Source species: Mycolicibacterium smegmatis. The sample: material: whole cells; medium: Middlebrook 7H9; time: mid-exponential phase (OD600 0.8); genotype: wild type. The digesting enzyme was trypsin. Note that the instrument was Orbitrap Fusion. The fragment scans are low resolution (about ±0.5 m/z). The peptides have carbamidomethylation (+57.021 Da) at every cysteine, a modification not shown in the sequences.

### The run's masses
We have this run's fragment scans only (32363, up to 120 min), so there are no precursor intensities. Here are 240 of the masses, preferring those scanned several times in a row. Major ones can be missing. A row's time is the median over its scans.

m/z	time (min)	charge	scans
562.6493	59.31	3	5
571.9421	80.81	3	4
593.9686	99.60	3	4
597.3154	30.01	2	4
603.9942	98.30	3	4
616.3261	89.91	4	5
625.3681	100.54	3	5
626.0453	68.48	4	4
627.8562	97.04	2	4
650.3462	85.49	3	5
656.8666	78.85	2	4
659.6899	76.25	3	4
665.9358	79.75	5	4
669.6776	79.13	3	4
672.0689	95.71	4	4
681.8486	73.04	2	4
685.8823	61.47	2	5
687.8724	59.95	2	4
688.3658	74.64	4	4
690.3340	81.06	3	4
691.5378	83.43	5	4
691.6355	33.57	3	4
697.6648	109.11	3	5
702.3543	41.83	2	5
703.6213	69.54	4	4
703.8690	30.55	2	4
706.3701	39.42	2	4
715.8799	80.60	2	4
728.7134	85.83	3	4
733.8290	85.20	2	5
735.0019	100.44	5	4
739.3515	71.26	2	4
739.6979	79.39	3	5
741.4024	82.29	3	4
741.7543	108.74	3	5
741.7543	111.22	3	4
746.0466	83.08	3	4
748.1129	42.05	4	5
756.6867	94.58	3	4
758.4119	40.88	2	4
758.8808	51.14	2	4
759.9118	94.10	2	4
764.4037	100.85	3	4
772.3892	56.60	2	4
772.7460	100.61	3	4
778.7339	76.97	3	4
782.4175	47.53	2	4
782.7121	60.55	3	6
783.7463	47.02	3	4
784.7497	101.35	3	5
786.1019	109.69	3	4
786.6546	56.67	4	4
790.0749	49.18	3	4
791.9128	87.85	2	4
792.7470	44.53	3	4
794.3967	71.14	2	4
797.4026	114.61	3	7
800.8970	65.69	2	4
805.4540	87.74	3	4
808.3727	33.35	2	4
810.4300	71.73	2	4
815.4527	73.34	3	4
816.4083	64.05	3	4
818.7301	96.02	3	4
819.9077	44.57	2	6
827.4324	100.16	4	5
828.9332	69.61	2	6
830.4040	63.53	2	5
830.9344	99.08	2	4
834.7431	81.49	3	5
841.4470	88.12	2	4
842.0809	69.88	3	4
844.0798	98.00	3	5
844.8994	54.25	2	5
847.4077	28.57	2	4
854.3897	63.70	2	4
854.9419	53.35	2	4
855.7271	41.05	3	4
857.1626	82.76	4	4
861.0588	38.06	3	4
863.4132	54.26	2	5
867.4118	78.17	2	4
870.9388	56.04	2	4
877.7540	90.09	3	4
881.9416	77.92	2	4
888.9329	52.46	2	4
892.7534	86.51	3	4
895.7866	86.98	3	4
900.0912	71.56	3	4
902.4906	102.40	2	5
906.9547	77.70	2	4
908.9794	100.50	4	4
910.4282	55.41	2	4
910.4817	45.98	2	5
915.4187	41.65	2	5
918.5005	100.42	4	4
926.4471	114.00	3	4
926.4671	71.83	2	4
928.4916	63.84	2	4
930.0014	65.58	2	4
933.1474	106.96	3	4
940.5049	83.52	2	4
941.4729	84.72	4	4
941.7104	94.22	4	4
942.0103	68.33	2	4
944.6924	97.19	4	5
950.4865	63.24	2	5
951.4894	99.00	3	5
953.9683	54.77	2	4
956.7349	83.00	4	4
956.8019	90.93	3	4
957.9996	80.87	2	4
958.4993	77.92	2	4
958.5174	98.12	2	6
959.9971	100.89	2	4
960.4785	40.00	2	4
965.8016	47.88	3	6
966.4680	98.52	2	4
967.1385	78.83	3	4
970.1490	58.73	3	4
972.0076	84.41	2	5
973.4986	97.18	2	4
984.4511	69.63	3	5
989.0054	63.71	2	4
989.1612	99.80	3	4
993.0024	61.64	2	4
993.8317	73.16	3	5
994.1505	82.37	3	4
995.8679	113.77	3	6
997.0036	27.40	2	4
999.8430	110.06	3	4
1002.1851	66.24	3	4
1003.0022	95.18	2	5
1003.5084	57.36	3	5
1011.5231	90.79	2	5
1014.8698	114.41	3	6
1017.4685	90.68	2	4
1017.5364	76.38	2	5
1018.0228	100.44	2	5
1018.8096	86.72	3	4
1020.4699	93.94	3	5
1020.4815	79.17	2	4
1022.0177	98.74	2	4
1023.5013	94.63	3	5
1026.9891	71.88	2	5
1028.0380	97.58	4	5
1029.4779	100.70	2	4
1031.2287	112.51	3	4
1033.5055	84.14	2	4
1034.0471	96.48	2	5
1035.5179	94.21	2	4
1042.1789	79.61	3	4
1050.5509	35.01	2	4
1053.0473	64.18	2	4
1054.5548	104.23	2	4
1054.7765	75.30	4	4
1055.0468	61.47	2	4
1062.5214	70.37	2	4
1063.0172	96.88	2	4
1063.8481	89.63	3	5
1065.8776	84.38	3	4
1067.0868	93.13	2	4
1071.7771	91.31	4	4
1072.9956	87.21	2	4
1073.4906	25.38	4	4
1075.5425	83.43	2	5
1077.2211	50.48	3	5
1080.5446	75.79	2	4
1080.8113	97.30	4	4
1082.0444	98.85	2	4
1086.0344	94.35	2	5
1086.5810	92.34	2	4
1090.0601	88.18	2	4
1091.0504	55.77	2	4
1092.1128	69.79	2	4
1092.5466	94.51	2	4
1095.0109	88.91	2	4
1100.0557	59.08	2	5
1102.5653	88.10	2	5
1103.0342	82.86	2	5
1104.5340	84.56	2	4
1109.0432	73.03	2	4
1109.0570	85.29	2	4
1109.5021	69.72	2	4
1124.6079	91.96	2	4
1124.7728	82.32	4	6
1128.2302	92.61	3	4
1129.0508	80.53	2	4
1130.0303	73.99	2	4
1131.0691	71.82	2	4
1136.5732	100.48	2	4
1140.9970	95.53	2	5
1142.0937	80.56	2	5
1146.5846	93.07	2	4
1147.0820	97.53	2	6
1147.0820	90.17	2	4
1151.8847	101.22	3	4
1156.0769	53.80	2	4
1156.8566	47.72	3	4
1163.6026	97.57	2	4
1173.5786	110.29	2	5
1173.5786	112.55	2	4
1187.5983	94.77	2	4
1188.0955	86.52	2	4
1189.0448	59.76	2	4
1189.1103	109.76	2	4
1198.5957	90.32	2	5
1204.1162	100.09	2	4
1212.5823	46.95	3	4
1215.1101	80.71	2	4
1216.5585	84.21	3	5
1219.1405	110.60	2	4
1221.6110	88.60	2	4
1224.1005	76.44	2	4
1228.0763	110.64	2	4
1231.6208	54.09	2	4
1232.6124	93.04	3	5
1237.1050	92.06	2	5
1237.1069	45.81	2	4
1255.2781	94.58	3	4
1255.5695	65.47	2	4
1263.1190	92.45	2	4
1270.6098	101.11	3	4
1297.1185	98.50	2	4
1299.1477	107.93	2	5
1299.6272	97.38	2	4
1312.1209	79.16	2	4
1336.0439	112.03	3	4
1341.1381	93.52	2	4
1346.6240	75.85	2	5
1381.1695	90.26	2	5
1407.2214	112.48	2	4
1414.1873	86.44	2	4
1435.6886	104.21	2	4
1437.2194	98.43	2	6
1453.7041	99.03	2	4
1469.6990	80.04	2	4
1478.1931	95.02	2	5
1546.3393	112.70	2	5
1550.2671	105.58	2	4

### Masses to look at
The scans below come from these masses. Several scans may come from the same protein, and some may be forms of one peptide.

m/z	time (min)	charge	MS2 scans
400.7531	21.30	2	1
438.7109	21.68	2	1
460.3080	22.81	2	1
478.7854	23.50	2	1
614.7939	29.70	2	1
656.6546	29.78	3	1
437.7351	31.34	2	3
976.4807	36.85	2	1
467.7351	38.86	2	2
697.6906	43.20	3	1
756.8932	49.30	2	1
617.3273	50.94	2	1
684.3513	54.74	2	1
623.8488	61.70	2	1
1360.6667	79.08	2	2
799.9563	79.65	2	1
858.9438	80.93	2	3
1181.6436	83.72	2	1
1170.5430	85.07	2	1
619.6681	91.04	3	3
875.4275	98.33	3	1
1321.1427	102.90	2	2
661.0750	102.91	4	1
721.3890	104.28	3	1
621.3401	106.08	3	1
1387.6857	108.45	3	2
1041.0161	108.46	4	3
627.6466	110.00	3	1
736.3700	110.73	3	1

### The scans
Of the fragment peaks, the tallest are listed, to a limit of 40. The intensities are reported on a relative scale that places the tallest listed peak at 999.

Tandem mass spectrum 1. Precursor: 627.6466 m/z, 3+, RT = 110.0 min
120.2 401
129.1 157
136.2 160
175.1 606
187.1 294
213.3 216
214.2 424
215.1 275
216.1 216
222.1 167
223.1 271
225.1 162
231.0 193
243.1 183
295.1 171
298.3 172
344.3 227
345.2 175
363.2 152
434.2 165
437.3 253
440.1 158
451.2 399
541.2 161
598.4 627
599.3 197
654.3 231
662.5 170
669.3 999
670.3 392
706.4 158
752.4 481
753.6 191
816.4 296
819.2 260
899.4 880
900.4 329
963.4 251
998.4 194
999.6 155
Best candidate: FSQIETLVFM(ox)AFFER (prob. 0.99)
Fragment matches:
175.1 → y1
451.2 → y3
598.4 → y4
669.3 → y5
816.4 → y6
963.4 → y7
363.2 → b3
706.4 → b6
434.2 → y3-NH3
120.2 → immonium F
599.3 → y4 13C
670.3 → y5 13C

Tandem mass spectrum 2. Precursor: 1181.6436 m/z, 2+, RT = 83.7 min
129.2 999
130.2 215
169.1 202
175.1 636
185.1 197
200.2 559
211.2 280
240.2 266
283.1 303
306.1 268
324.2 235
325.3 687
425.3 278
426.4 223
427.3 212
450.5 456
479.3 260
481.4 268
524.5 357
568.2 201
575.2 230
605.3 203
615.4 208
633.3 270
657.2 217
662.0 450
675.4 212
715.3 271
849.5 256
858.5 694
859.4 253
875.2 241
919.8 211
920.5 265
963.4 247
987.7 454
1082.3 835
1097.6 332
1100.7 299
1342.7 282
Best candidate: AQKPVPNALTLELEPVVAGEMR (prob. 0.99)
Fragment matches:
175.1 → y1
306.1 → y2
662.0 → y6
858.5 → y8
987.7 → y9
1100.7 → y10
615.4 → y11 2+
1342.7 → y12
920.5 → y17 2+
1082.3 → y20 2+
200.2 → b2
425.3 → b4
524.5 → b5
859.4 → y8 13C

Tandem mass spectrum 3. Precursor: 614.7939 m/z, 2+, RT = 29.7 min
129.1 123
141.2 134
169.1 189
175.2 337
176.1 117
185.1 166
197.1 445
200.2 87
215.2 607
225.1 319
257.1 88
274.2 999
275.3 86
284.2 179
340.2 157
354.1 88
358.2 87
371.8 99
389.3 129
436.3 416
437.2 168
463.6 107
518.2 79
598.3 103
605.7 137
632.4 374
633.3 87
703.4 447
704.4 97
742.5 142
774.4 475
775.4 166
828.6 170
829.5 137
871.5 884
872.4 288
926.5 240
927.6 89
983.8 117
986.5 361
Best candidate: EIDPAANEDVR (prob. 0.99)
Fragment matches:
175.2 → y1
274.2 → y2
389.3 → y3
518.2 → y4
632.4 → y5
703.4 → y6
774.4 → y7
871.5 → y8
436.3 → y8 2+
986.5 → y9
358.2 → b3
257.1 → y2-NH3
225.1 → b2-H2O
340.2 → b3-H2O
215.2 → a2
605.7 → p-H2O 2+
633.3 → y5 13C
704.4 → y6 13C
775.4 → y7 13C
872.4 → y8 13C

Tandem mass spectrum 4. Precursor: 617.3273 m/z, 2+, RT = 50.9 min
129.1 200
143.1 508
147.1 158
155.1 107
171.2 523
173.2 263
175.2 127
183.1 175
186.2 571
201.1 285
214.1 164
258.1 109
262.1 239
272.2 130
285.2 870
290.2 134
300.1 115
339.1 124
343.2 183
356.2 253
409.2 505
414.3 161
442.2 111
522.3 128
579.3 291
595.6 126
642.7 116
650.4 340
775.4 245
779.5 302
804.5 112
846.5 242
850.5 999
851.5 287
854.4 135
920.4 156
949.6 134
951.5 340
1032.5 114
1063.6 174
Best candidate: VANVAEAGIFDK (prob. 0.99)
Fragment matches:
147.1 → y1
262.1 → y2
409.2 → y3
522.3 → y4
579.3 → y5
650.4 → y6
779.5 → y7
850.5 → y8
949.6 → y9
1063.6 → y10
171.2 → b2
285.2 → b3
129.1 → y1-H2O
143.1 → a2
356.2 → a4
851.5 → y8 13C

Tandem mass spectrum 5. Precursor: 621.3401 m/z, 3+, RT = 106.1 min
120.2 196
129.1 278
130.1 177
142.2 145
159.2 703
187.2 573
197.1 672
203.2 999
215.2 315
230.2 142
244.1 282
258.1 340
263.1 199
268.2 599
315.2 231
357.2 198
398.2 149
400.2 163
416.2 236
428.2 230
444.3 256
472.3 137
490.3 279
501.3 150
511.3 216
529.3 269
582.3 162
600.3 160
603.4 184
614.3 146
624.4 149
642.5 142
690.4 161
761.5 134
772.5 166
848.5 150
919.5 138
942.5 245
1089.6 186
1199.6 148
Best candidate: ITAWGLAGEASLKDFVLA (prob. 0.90)
Fragment matches:
203.2 → y2
215.2 → b2
472.3 → b4
642.5 → b6
197.1 → b2-H2O
268.2 → b3-H2O
511.3 → b5-H2O
624.4 → b6-H2O
187.2 → a2
258.1 → a3
444.3 → a4
501.3 → a5
614.3 → a6
529.3 → b5 or b11 2+
120.2 → immonium F
159.2 → immonium W

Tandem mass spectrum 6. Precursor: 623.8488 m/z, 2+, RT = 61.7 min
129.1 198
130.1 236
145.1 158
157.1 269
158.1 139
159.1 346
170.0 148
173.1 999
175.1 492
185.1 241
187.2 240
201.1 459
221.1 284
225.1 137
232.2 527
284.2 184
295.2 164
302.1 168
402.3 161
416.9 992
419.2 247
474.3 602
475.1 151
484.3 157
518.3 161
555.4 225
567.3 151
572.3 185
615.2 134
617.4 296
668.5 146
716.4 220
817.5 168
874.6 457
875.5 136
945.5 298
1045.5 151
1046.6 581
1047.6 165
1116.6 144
Best candidate: IADDFLAGLRR (prob. 0.99)
Fragment matches:
175.1 → y1
572.3 → y5
416.9 → y7 2+
474.3 → y8 2+
567.3 → y10 2+
185.1 → b2
484.3 → y4-NH3
555.4 → y5-NH3
1045.5 → y9-NH3
1116.6 → y10-NH3
157.1 → a2 or y1-H2O

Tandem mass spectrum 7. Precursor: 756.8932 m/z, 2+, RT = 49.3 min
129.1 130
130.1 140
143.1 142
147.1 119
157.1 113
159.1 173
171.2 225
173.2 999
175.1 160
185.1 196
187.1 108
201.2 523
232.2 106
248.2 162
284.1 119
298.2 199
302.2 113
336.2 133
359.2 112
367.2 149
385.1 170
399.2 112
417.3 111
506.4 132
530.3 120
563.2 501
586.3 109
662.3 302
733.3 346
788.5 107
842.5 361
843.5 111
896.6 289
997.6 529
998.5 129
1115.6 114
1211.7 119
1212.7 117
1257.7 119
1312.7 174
Best candidate: TVTTLTYAVGEETK (prob. 0.99)
Fragment matches:
147.1 → y1
248.2 → y2
506.4 → y4
563.2 → y5
662.3 → y6
733.3 → y7
367.2 → y7 2+
896.6 → y8
997.6 → y9
1211.7 → y11
1312.7 → y12
201.2 → b2
302.2 → b3
129.1 → y1-H2O
130.1 → y1-NH3
359.2 → y3-H2O
284.1 → b3-H2O
173.2 → a2
998.5 → y9 13C

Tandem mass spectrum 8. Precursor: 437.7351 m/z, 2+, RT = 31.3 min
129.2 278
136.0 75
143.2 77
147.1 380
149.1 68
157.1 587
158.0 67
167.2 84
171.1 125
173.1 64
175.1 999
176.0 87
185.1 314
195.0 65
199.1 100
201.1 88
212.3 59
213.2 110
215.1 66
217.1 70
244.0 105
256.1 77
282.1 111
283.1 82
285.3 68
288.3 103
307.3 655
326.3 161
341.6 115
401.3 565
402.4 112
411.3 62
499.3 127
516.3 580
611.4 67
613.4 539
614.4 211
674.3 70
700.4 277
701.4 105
Best candidate: SSSPDLLR (prob. 0.99)
Fragment matches:
288.3 → y2
401.3 → y3
516.3 → y4
613.4 → y5
307.3 → y5 2+
499.3 → y4-NH3
244.0 → b3-H2O
147.1 → a2
157.1 → b2-H2O or y1-H2O
175.1 → y1 or b2
700.4 → y6 or b7
402.4 → y3 13C
614.4 → y5 13C

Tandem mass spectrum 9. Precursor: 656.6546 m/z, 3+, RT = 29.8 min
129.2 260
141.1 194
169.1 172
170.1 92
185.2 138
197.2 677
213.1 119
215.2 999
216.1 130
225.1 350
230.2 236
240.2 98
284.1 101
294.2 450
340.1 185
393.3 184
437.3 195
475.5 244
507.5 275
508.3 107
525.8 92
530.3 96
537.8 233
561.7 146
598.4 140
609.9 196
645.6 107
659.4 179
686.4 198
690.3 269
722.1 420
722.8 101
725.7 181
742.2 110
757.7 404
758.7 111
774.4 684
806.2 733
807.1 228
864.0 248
Best candidate: EIDPAANEDVRVEHVM(ox)K (prob. 0.99)
Fragment matches:
294.2 → y2
393.3 → y3
197.2 → y3 2+
530.3 → y4
659.4 → y5
507.5 → y8 2+
686.4 → y11 2+
722.1 → y12 2+
757.7 → y13 2+
806.2 → y14 2+
537.8 → y14 3+
129.2 → y1-H2O
225.1 → b2-H2O
340.1 → b3-H2O
437.3 → b4-H2O
215.2 → a2

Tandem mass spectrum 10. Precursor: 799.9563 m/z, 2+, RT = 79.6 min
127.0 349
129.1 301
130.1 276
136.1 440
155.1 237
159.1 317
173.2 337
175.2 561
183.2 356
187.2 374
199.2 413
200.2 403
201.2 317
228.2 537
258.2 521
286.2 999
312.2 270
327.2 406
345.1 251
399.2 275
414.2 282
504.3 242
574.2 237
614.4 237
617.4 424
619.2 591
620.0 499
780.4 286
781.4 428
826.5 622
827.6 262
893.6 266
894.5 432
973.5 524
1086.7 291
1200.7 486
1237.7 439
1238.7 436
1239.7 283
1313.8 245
Best candidate: VWINIFPDRPLTK (prob. 0.99)
Fragment matches:
614.4 → y5
826.5 → y7
414.2 → y7 2+
973.5 → y8
1086.7 → y9
1200.7 → y10
1313.8 → y11
286.2 → b2
399.2 → b3
620.0 → b10 2+
129.1 → y1-H2O
258.2 → a2
159.1 → immonium W
827.6 → y7 13C

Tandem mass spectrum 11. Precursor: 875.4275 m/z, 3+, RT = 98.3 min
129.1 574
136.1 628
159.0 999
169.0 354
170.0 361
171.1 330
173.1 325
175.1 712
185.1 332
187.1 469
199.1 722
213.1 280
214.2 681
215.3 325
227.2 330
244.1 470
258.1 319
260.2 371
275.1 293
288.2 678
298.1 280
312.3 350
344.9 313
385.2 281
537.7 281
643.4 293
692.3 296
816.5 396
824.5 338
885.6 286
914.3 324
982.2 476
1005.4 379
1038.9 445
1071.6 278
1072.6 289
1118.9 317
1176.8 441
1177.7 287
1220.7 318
Best candidate: YAWQNPVFADIVHTQSYQFPGR (prob. 0.60)
Fragment matches:
175.1 → y1
1220.7 → y10
1038.9 → y18 2+
275.1 → b4 2+
885.6 → b15 2+
214.2 → y2-H2O
136.1 → immonium Y
159.0 → immonium W

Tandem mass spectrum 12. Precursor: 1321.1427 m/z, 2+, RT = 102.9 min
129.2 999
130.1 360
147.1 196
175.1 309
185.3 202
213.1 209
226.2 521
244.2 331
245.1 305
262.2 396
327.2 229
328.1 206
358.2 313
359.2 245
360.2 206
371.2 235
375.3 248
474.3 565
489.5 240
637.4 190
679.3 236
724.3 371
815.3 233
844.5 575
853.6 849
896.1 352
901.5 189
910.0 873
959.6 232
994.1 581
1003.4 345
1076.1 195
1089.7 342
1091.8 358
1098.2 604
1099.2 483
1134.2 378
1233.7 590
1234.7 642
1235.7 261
Best candidate: IATDEERHEEFFSNLVSYVLDK (prob. 0.99)
Fragment matches:
147.1 → y1
262.2 → y2
375.3 → y3
474.3 → y4
637.4 → y5
724.3 → y6
185.3 → b2
815.3 → b7
679.3 → b11 2+
853.6 → b14 2+
910.0 → b15 2+
959.6 → b16 2+
1134.2 → b19 2+
129.2 → y1-H2O

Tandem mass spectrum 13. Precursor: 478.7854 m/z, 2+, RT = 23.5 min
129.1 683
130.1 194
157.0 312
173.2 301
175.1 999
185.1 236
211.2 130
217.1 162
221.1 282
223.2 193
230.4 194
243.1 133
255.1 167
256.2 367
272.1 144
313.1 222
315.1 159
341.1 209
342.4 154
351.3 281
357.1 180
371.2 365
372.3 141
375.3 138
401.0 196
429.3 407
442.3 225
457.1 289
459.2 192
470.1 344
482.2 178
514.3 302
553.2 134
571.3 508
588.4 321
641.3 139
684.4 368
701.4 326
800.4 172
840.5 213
Best candidate: VGVLEAGRR (prob. 0.99)
Fragment matches:
175.1 → y1
459.2 → y4
230.4 → y4 2+
588.4 → y5
701.4 → y6
800.4 → y7
401.0 → y7 2+
429.3 → y8 2+
157.0 → b2
256.2 → b3
371.2 → y3-NH3
571.3 → y5-NH3
684.4 → y6-NH3
840.5 → y8-NH3
129.1 → a2
351.3 → b4-H2O or y6 2+
470.1 → p-H2O 2+

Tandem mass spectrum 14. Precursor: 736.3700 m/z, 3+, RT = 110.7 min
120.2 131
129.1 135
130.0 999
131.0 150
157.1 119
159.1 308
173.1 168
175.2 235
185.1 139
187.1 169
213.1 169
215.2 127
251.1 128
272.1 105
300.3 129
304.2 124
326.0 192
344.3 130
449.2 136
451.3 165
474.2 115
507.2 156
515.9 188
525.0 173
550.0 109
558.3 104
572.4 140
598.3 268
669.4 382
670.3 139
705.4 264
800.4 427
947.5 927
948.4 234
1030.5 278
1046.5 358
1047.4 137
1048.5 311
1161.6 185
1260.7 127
Against scan 1, the neutral mass is about 326.17 Da heavier. Shared peaks include that scan's y1, y3, y4 and y5.
Best candidate: ADRFSQIETLVFMAFFER (prob. 0.99)
Fragment matches:
175.2 → y1
304.2 → y2
451.3 → y3
598.3 → y4
669.4 → y5
800.4 → y6
1046.5 → y8
187.1 → b2
705.4 → b6
1048.5 → b9
525.0 → b9 2+
1161.6 → b10
157.1 → y1-H2O
1030.5 → b9-H2O
515.9 → b9-H2O 2+
572.4 → b10-H2O 2+
159.1 → a2
474.2 → y7 2+ or b8 2+
947.5 → y7 or b8
1260.7 → y10 or b11
120.2 → immonium F
670.3 → y5 13C
1047.4 → y8 13C

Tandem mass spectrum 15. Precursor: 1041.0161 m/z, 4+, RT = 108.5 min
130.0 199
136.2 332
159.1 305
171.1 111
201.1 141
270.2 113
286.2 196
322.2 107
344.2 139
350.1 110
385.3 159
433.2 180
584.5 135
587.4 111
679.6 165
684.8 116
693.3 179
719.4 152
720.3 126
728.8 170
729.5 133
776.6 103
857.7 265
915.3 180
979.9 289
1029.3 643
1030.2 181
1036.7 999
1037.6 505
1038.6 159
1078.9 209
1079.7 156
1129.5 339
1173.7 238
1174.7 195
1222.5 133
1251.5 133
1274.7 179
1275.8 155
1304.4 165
Best candidate: VADIDLFDHMNNAVYWTVVEDYLYTHPELLAQPLR (prob. 0.99)
Fragment matches:
385.3 → y3
584.5 → y5
1036.7 → y9
1173.7 → y10
587.4 → y10 2+
1274.7 → y11
857.7 → y14 2+
915.3 → y15 2+
1029.3 → y17 2+
1078.9 → y18 2+
1222.5 → y20 2+
171.1 → b2
286.2 → b3
693.3 → b12 2+
728.8 → b13 2+
270.2 → y2-H2O
719.4 → y12 2+ or y18 3+
1129.5 → y19 2+ or a10
136.2 → immonium Y
159.1 → immonium W
1037.6 → y9 13C
1174.7 → y10 13C
1275.8 → y11 13C

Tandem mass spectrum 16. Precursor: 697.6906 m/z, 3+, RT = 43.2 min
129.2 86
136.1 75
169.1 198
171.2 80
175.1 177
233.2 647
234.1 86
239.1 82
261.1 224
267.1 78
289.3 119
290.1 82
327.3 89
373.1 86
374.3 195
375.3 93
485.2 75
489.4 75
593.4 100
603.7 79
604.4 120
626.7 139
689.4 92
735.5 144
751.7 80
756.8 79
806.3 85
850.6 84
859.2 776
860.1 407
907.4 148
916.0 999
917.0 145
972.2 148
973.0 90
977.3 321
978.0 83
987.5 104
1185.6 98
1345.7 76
Best candidate: M(ox)LISQRPTLSEETVAENR selected as M+1 (prob. 0.90)
Fragment matches:
175.1 → y1
289.3 → y2
489.4 → y4
689.4 → y6
1345.7 → y12
859.2 → y15 2+
972.2 → y17 2+
261.1 → b2
374.3 → b3
373.1 → b6 2+
136.1 → y2-H2O 2+
806.3 → y14-H2O 2+
233.2 → a2
751.7 → y13 2+ or b13 2+

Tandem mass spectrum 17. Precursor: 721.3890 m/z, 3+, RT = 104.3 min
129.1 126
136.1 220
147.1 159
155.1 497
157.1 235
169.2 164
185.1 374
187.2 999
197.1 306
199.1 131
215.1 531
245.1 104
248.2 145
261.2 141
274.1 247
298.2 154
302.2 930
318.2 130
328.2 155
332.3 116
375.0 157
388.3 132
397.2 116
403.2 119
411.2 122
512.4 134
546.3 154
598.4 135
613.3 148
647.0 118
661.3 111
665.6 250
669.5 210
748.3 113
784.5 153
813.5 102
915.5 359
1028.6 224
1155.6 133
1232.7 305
Best candidate: TLIALVMQHLDNSITTYTK (prob. 0.99)
Fragment matches:
147.1 → y1
248.2 → y2
411.2 → y3
613.3 → y5
813.5 → y7
1155.6 → y10
647.0 → y11 2+
215.1 → b2
328.2 → b3
512.4 → b5
129.1 → y1-H2O
197.1 → b2-H2O
187.2 → a2
136.1 → immonium Y

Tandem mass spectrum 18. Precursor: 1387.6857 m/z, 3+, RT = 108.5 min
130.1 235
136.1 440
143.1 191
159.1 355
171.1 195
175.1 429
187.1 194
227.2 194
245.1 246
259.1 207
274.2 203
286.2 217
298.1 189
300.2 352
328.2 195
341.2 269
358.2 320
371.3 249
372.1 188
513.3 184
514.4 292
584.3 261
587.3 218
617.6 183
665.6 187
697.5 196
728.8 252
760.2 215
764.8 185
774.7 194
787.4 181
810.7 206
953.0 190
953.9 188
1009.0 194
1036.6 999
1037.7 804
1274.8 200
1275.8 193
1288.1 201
The same neutral mass as scan 15, in a different charge state and at about the same time. The peaks in common include scan 15's b2, b3, b13 2+, y5, y9, y10 2+ and y11.
Best candidate: VADIDLFDHMNNAVYWTVVEDYLYTHPELLAQPLR (prob. 0.90)
Fragment matches:
175.1 → y1
513.3 → y4
584.3 → y5
697.5 → y6
810.7 → y7
1036.6 → y9
587.3 → y10 2+
1274.8 → y11
171.1 → b2
286.2 → b3
514.4 → b5
728.8 → b13 2+
953.0 → b16 2+
143.1 → a2
371.3 → a4
136.1 → immonium Y
159.1 → immonium W
1037.7 → y9 13C
1275.8 → y11 13C

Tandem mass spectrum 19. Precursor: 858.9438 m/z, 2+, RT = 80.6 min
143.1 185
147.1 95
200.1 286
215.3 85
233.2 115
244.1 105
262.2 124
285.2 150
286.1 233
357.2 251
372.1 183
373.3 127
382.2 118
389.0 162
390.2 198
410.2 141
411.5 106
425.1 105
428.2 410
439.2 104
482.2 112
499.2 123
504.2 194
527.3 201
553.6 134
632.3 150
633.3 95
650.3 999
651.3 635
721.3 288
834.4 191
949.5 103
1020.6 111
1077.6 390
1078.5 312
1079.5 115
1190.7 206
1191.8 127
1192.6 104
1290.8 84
Best candidate: AAGLDVIGADIAPYQDK (prob. 0.99)
Fragment matches:
147.1 → y1
262.2 → y2
390.2 → y3
650.3 → y5
721.3 → y6
834.4 → y7
949.5 → y8
1020.6 → y9
1077.6 → y10
1190.7 → y11
143.1 → b2
200.1 → b3
428.2 → b5
527.3 → b6
244.1 → y2-H2O
632.3 → y5-H2O
410.2 → b5-H2O
285.2 → a4
1078.5 → y10 13C
1191.8 → y11 13C

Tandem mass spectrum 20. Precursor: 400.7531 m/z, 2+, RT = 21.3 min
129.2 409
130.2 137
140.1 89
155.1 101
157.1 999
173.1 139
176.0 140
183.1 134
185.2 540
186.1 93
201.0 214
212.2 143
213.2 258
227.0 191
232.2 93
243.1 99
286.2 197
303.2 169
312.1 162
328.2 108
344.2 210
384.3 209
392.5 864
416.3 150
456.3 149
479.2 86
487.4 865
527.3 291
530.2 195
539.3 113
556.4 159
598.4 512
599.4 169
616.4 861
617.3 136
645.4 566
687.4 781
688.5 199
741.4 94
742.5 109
Best candidate: LAEALKR (prob. 0.85); IAEALKR (prob. 0.15)
I/L variants: identical fragment masses.
Fragment matches (best match):
303.2 → y2
416.3 → y3
487.4 → y4
616.4 → y5
687.4 → y6
344.2 → y6 2+
185.2 → b2
157.1 → a2 or y1-H2O
286.2 → a3 or y2-NH3
617.3 → y5 13C
688.5 → y6 13C

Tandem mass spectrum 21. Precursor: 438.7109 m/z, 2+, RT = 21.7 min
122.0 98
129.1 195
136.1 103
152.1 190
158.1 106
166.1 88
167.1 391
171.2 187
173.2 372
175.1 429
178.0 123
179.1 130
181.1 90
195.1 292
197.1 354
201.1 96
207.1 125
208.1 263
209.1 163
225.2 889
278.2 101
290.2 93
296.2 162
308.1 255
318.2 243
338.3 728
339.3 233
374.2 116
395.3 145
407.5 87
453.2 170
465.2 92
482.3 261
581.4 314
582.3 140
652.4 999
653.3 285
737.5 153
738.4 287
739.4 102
Best candidate: SHAVFCR (prob. 0.99)
Fragment matches:
175.1 → y1
482.3 → y3
581.4 → y4
652.4 → y5
225.2 → b2
296.2 → b3
395.3 → b4
318.2 → y2-NH3
207.1 → b2-H2O
278.2 → b3-H2O
197.1 → a2
582.3 → y4 13C
653.3 → y5 13C

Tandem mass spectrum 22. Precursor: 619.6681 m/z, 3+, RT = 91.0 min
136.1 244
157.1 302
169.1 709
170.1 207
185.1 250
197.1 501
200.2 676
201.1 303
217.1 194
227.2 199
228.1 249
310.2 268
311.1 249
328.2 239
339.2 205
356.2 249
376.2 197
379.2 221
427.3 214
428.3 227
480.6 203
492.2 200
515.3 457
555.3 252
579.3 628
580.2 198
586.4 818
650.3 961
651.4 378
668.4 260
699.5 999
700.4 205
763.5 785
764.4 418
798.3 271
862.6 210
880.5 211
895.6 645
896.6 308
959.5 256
Best candidate: NLQAQITEPVLASLM(ox)GR (prob. 0.99)
Fragment matches:
379.2 → y3
492.2 → y4
579.3 → y5
650.3 → y6
763.5 → y7
862.6 → y8
959.5 → y9
480.6 → y9 2+
228.1 → b2
356.2 → b3
427.3 → b4
555.3 → b5
668.4 → b6
157.1 → y1-H2O
339.2 → b3-NH3
200.2 → a2
328.2 → a3
580.2 → y5 13C
651.4 → y6 13C
764.4 → y7 13C

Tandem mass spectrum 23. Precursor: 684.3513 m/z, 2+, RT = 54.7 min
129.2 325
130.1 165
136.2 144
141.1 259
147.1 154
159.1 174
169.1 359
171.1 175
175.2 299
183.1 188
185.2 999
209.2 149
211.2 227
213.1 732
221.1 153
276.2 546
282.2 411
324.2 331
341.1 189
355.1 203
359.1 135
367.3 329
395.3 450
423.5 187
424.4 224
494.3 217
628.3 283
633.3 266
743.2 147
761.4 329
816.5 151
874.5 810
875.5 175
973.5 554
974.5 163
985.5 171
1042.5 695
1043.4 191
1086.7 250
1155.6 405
Best candidate: IVIGGDNAGFNYK (prob. 0.99)
Fragment matches:
147.1 → y1
424.4 → y3
628.3 → y5
985.5 → y9
1042.5 → y10
1155.6 → y11
213.1 → b2
129.2 → y1-H2O
185.2 → a2
136.2 → immonium Y
1043.4 → y10 13C

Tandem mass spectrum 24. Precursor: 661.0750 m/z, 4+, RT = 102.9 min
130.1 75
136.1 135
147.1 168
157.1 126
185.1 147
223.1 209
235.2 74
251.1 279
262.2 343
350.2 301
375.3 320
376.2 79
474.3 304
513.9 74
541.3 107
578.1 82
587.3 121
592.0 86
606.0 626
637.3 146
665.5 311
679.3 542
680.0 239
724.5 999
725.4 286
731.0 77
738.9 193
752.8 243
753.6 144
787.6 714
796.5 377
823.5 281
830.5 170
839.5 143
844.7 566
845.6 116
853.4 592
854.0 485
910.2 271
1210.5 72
The same neutral mass as scan 12, in a different charge state and at about the same time. The peaks in common include that scan's b14 2+, b15 2+, y1, y2, y3, y4, y5 and y6.
Best candidate: IATDEERHEEFFSNLVSYVLDK (prob. 0.99)
Fragment matches:
147.1 → y1
262.2 → y2
375.3 → y3
474.3 → y4
637.3 → y5
724.5 → y6
823.5 → y7
185.1 → b2
541.3 → b9 2+
1210.5 → b10
606.0 → b10 2+
679.3 → b11 2+
752.8 → b12 2+
796.5 → b13 2+
853.4 → b14 2+
910.2 → b15 2+
130.1 → y1-NH3
787.6 → b13-H2O 2+
157.1 → a2
136.1 → immonium Y
376.2 → y3 13C
725.4 → y6 13C

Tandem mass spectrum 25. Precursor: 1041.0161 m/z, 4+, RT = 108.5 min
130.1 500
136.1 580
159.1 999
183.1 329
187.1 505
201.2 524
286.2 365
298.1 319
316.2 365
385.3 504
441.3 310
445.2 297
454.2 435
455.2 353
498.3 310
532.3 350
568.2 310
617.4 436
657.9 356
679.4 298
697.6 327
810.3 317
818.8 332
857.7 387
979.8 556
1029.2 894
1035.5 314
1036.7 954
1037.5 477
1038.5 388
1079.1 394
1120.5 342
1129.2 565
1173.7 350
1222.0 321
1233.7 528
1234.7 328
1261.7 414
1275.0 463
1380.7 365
The same precursor as scan 15 and at about the same time. The peaks in common include scan 15's b3, y3, y9, y10, y14 2+, y17 2+ and y18 2+.
Best candidate: VADIDLFDHMNNAVYWTVVEDYLYTHPELLAQPLR (prob. 0.90)
Fragment matches:
385.3 → y3
697.6 → y6
810.3 → y7
1036.7 → y9
1173.7 → y10
857.7 → y14 2+
979.8 → y16 2+
1029.2 → y17 2+
1079.1 → y18 2+
1129.2 → y19 2+
1222.0 → y20 2+
286.2 → b3
445.2 → b8 2+
679.4 → y6-H2O
136.1 → immonium Y
159.1 → immonium W
1037.5 → y9 13C

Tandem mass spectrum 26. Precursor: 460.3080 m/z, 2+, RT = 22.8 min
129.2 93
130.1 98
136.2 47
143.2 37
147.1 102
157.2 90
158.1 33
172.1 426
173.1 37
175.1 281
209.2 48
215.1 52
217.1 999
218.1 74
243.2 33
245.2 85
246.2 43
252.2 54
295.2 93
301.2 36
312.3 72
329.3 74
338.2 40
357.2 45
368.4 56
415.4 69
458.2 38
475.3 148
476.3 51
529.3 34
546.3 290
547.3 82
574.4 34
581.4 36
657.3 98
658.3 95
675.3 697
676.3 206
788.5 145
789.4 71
Best candidate: AIHKLPIK (prob. 0.90)
Fragment matches:
147.1 → y1
357.2 → y3
368.4 → y6 2+
129.2 → y1-H2O
130.1 → y1-NH3
243.2 → y2-NH3
581.4 → y5-NH3
546.3 → b5-NH3
157.2 → a2
547.3 → b5-NH3 13C

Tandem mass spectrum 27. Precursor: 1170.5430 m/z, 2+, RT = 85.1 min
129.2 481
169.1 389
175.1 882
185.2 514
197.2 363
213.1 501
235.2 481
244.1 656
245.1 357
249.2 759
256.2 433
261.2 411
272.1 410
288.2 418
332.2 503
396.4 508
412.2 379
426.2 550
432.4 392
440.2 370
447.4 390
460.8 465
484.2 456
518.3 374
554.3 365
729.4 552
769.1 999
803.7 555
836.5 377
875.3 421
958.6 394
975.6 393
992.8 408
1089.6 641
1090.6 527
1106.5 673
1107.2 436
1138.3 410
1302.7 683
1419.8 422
Best candidate: TM(ox)M(ox)PVPDPHPDVFDTGWPLR (prob. 0.90)
Fragment matches:
175.1 → y1
288.2 → y2
729.4 → y6
1302.7 → y11
769.1 → y13 2+
249.2 → b2

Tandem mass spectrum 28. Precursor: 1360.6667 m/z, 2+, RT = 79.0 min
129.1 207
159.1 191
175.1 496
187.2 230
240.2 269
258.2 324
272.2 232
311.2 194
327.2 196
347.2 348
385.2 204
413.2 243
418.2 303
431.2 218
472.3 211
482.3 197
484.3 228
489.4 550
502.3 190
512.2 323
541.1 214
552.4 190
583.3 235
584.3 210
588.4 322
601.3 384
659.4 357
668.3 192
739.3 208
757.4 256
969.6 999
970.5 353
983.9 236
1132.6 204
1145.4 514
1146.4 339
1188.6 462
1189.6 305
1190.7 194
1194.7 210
Best candidate: VASVEDVGVGGVDDTTSYPNVAVAAAEK (prob. 0.90)
Fragment matches:
347.2 → y3
418.2 → y4
489.4 → y5
588.4 → y6
659.4 → y7
969.6 → y10
1132.6 → y11
258.2 → b3
601.3 → b6
757.4 → b8
129.1 → y1-H2O
472.3 → y5-NH3
240.2 → b3-H2O
583.3 → b6-H2O
739.3 → b8-H2O

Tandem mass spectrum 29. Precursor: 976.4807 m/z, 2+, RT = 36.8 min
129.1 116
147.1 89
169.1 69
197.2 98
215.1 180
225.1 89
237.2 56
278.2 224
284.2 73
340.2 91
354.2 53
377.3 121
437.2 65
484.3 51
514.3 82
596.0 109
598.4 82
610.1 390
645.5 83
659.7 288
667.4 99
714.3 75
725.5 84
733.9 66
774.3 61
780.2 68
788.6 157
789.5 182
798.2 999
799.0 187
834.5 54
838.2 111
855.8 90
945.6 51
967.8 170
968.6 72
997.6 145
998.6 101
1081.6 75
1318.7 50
Compared with scan 9, this peptide measures about 16.00 Da lighter. Shifted by that mass, divided by the ion's charge: scan 9's y2 to 278.2, y3 to 377.3, y4 to 514.3, y14 2+ to 798.2.
Best candidate: EIDPAANEDVRVEHVMK (prob. 0.99)
Fragment matches:
147.1 → y1
278.2 → y2
377.3 → y3
514.3 → y4
997.6 → y8
798.2 → y14 2+
855.8 → y15 2+
788.6 → b14 2+
838.2 → b15 2+
129.1 → y1-H2O
725.5 → y6-NH3
225.1 → b2-H2O
340.2 → b3-H2O
437.2 → b4-H2O
215.1 → a2
967.8 → p-H2O 2+
998.6 → y8 13C

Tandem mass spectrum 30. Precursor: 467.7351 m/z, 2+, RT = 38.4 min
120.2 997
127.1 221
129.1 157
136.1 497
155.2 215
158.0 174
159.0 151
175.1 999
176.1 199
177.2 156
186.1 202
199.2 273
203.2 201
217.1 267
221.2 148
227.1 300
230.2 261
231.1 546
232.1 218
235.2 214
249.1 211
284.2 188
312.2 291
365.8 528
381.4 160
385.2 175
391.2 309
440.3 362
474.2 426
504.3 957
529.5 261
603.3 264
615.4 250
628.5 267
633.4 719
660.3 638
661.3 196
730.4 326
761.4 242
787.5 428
Best candidate: FGPELTDR (prob. 0.99)
Fragment matches:
175.1 → y1
391.2 → y3
504.3 → y4
633.4 → y5
730.4 → y6
365.8 → y6 2+
787.5 → y7
615.4 → y5-H2O
284.2 → b3-H2O

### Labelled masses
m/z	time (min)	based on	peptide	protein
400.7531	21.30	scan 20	LAEALKR	fadD8
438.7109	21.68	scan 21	SHAVFCR	desA2
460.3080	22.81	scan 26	AIHKLPIK	rplP
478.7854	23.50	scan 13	VGVLEAGRR	Cholesterol oxidase (A0QSU5)
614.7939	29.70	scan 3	EIDPAANEDVR	desA2
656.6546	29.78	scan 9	EIDPAANEDVRVEHVM(ox)K	desA2
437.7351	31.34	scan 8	SSSPDLLR	fadD8
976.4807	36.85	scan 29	EIDPAANEDVRVEHVMK	desA2
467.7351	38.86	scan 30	FGPELTDR	Acyl-ACP thioesterase superfamily protein (A0QQX4)
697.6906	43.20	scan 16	M(ox)LISQRPTLSEETVAENR selected as M+1	rpoA
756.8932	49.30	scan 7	TVTTLTYAVGEETK	Acyl-ACP thioesterase superfamily protein (A0QQX4)
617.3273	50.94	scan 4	VANVAEAGIFDK	desA2
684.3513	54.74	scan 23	IVIGGDNAGFNYK	derI2
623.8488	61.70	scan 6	IADDFLAGLRR	Acyl-ACP thioesterase superfamily protein (A0QQX4)
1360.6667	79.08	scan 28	VASVEDVGVGGVDDTTSYPNVAVAAAEK	derI2
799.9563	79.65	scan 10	VWINIFPDRPLTK	rplP
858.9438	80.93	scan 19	AAGLDVIGADIAPYQDK	desA2
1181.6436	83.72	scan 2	AQKPVPNALTLELEPVVAGEMR	desA2
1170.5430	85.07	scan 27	TM(ox)M(ox)PVPDPHPDVFDTGWPLR	Acyl-ACP thioesterase superfamily protein (A0QQX4)
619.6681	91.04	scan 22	NLQAQITEPVLASLM(ox)GR	desA2
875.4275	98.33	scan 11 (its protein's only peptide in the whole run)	YAWQNPVFADIVHTQSYQFPGR (uncertain)	dacB1, if the peptide is right (rests on one peptide)
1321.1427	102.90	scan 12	IATDEERHEEFFSNLVSYVLDK	desA2
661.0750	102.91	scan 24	IATDEERHEEFFSNLVSYVLDK	desA2
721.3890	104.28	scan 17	TLIALVMQHLDNSITTYTK	Cholesterol oxidase (A0QSU5)
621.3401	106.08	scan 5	ITAWGLAGEASLKDFVLA	desA2
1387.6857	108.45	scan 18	VADIDLFDHMNNAVYWTVVEDYLYTHPELLAQPLR	Acyl-ACP thioesterase superfamily protein (A0QQX4)
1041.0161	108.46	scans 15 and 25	VADIDLFDHMNNAVYWTVVEDYLYTHPELLAQPLR	Acyl-ACP thioesterase superfamily protein (A0QQX4)
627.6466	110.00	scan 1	FSQIETLVFM(ox)AFFER	desA2
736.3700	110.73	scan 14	ADRFSQIETLVFMAFFER	desA2

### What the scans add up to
- Scans 1, 2, 3, 4, 5, 9, 12, 14, 19, 21, 22, 24 and 29: 11 peptides of Acyl-acyl-carrier protein desaturase DesA2 (desA2, I7GF12). These scans cover residues 2-23, 123-139, 143-206, 219-247 and 258-275 of its 275 residues.
- Scans 6, 7, 15, 18, 25, 27 and 30: 5 peptides of Acyl-ACP thioesterase superfamily protein (MSMEG_0909, A0QQX4). These scans cover residues 24-43, 148-158, 189-223 and 253-274 of its 282 residues.
- Scans 8 and 20: 2 peptides of Fatty-acid-CoA ligase FadD8 (fadD8, I7G308). These scans cover residues 38-45 and 341-347 of its 571 residues.
- Scans 10 and 26: 2 peptides of Large ribosomal subunit protein uL16 (rplP, A0QSD8). These scans cover residues 64-76 and 121-128 of its 138 residues.
- Scans 13 and 17: 2 peptides of Cholesterol oxidase (MSMEG_1604, A0QSU5). These scans cover residues 30-38 and 396-414 of its 578 residues.
- Scans 23 and 28: 2 peptides of D-erythrulose-4-phosphate isomerase 2 (derI2, A0R757). These scans cover residues 5-17 and 30-57 of its 152 residues.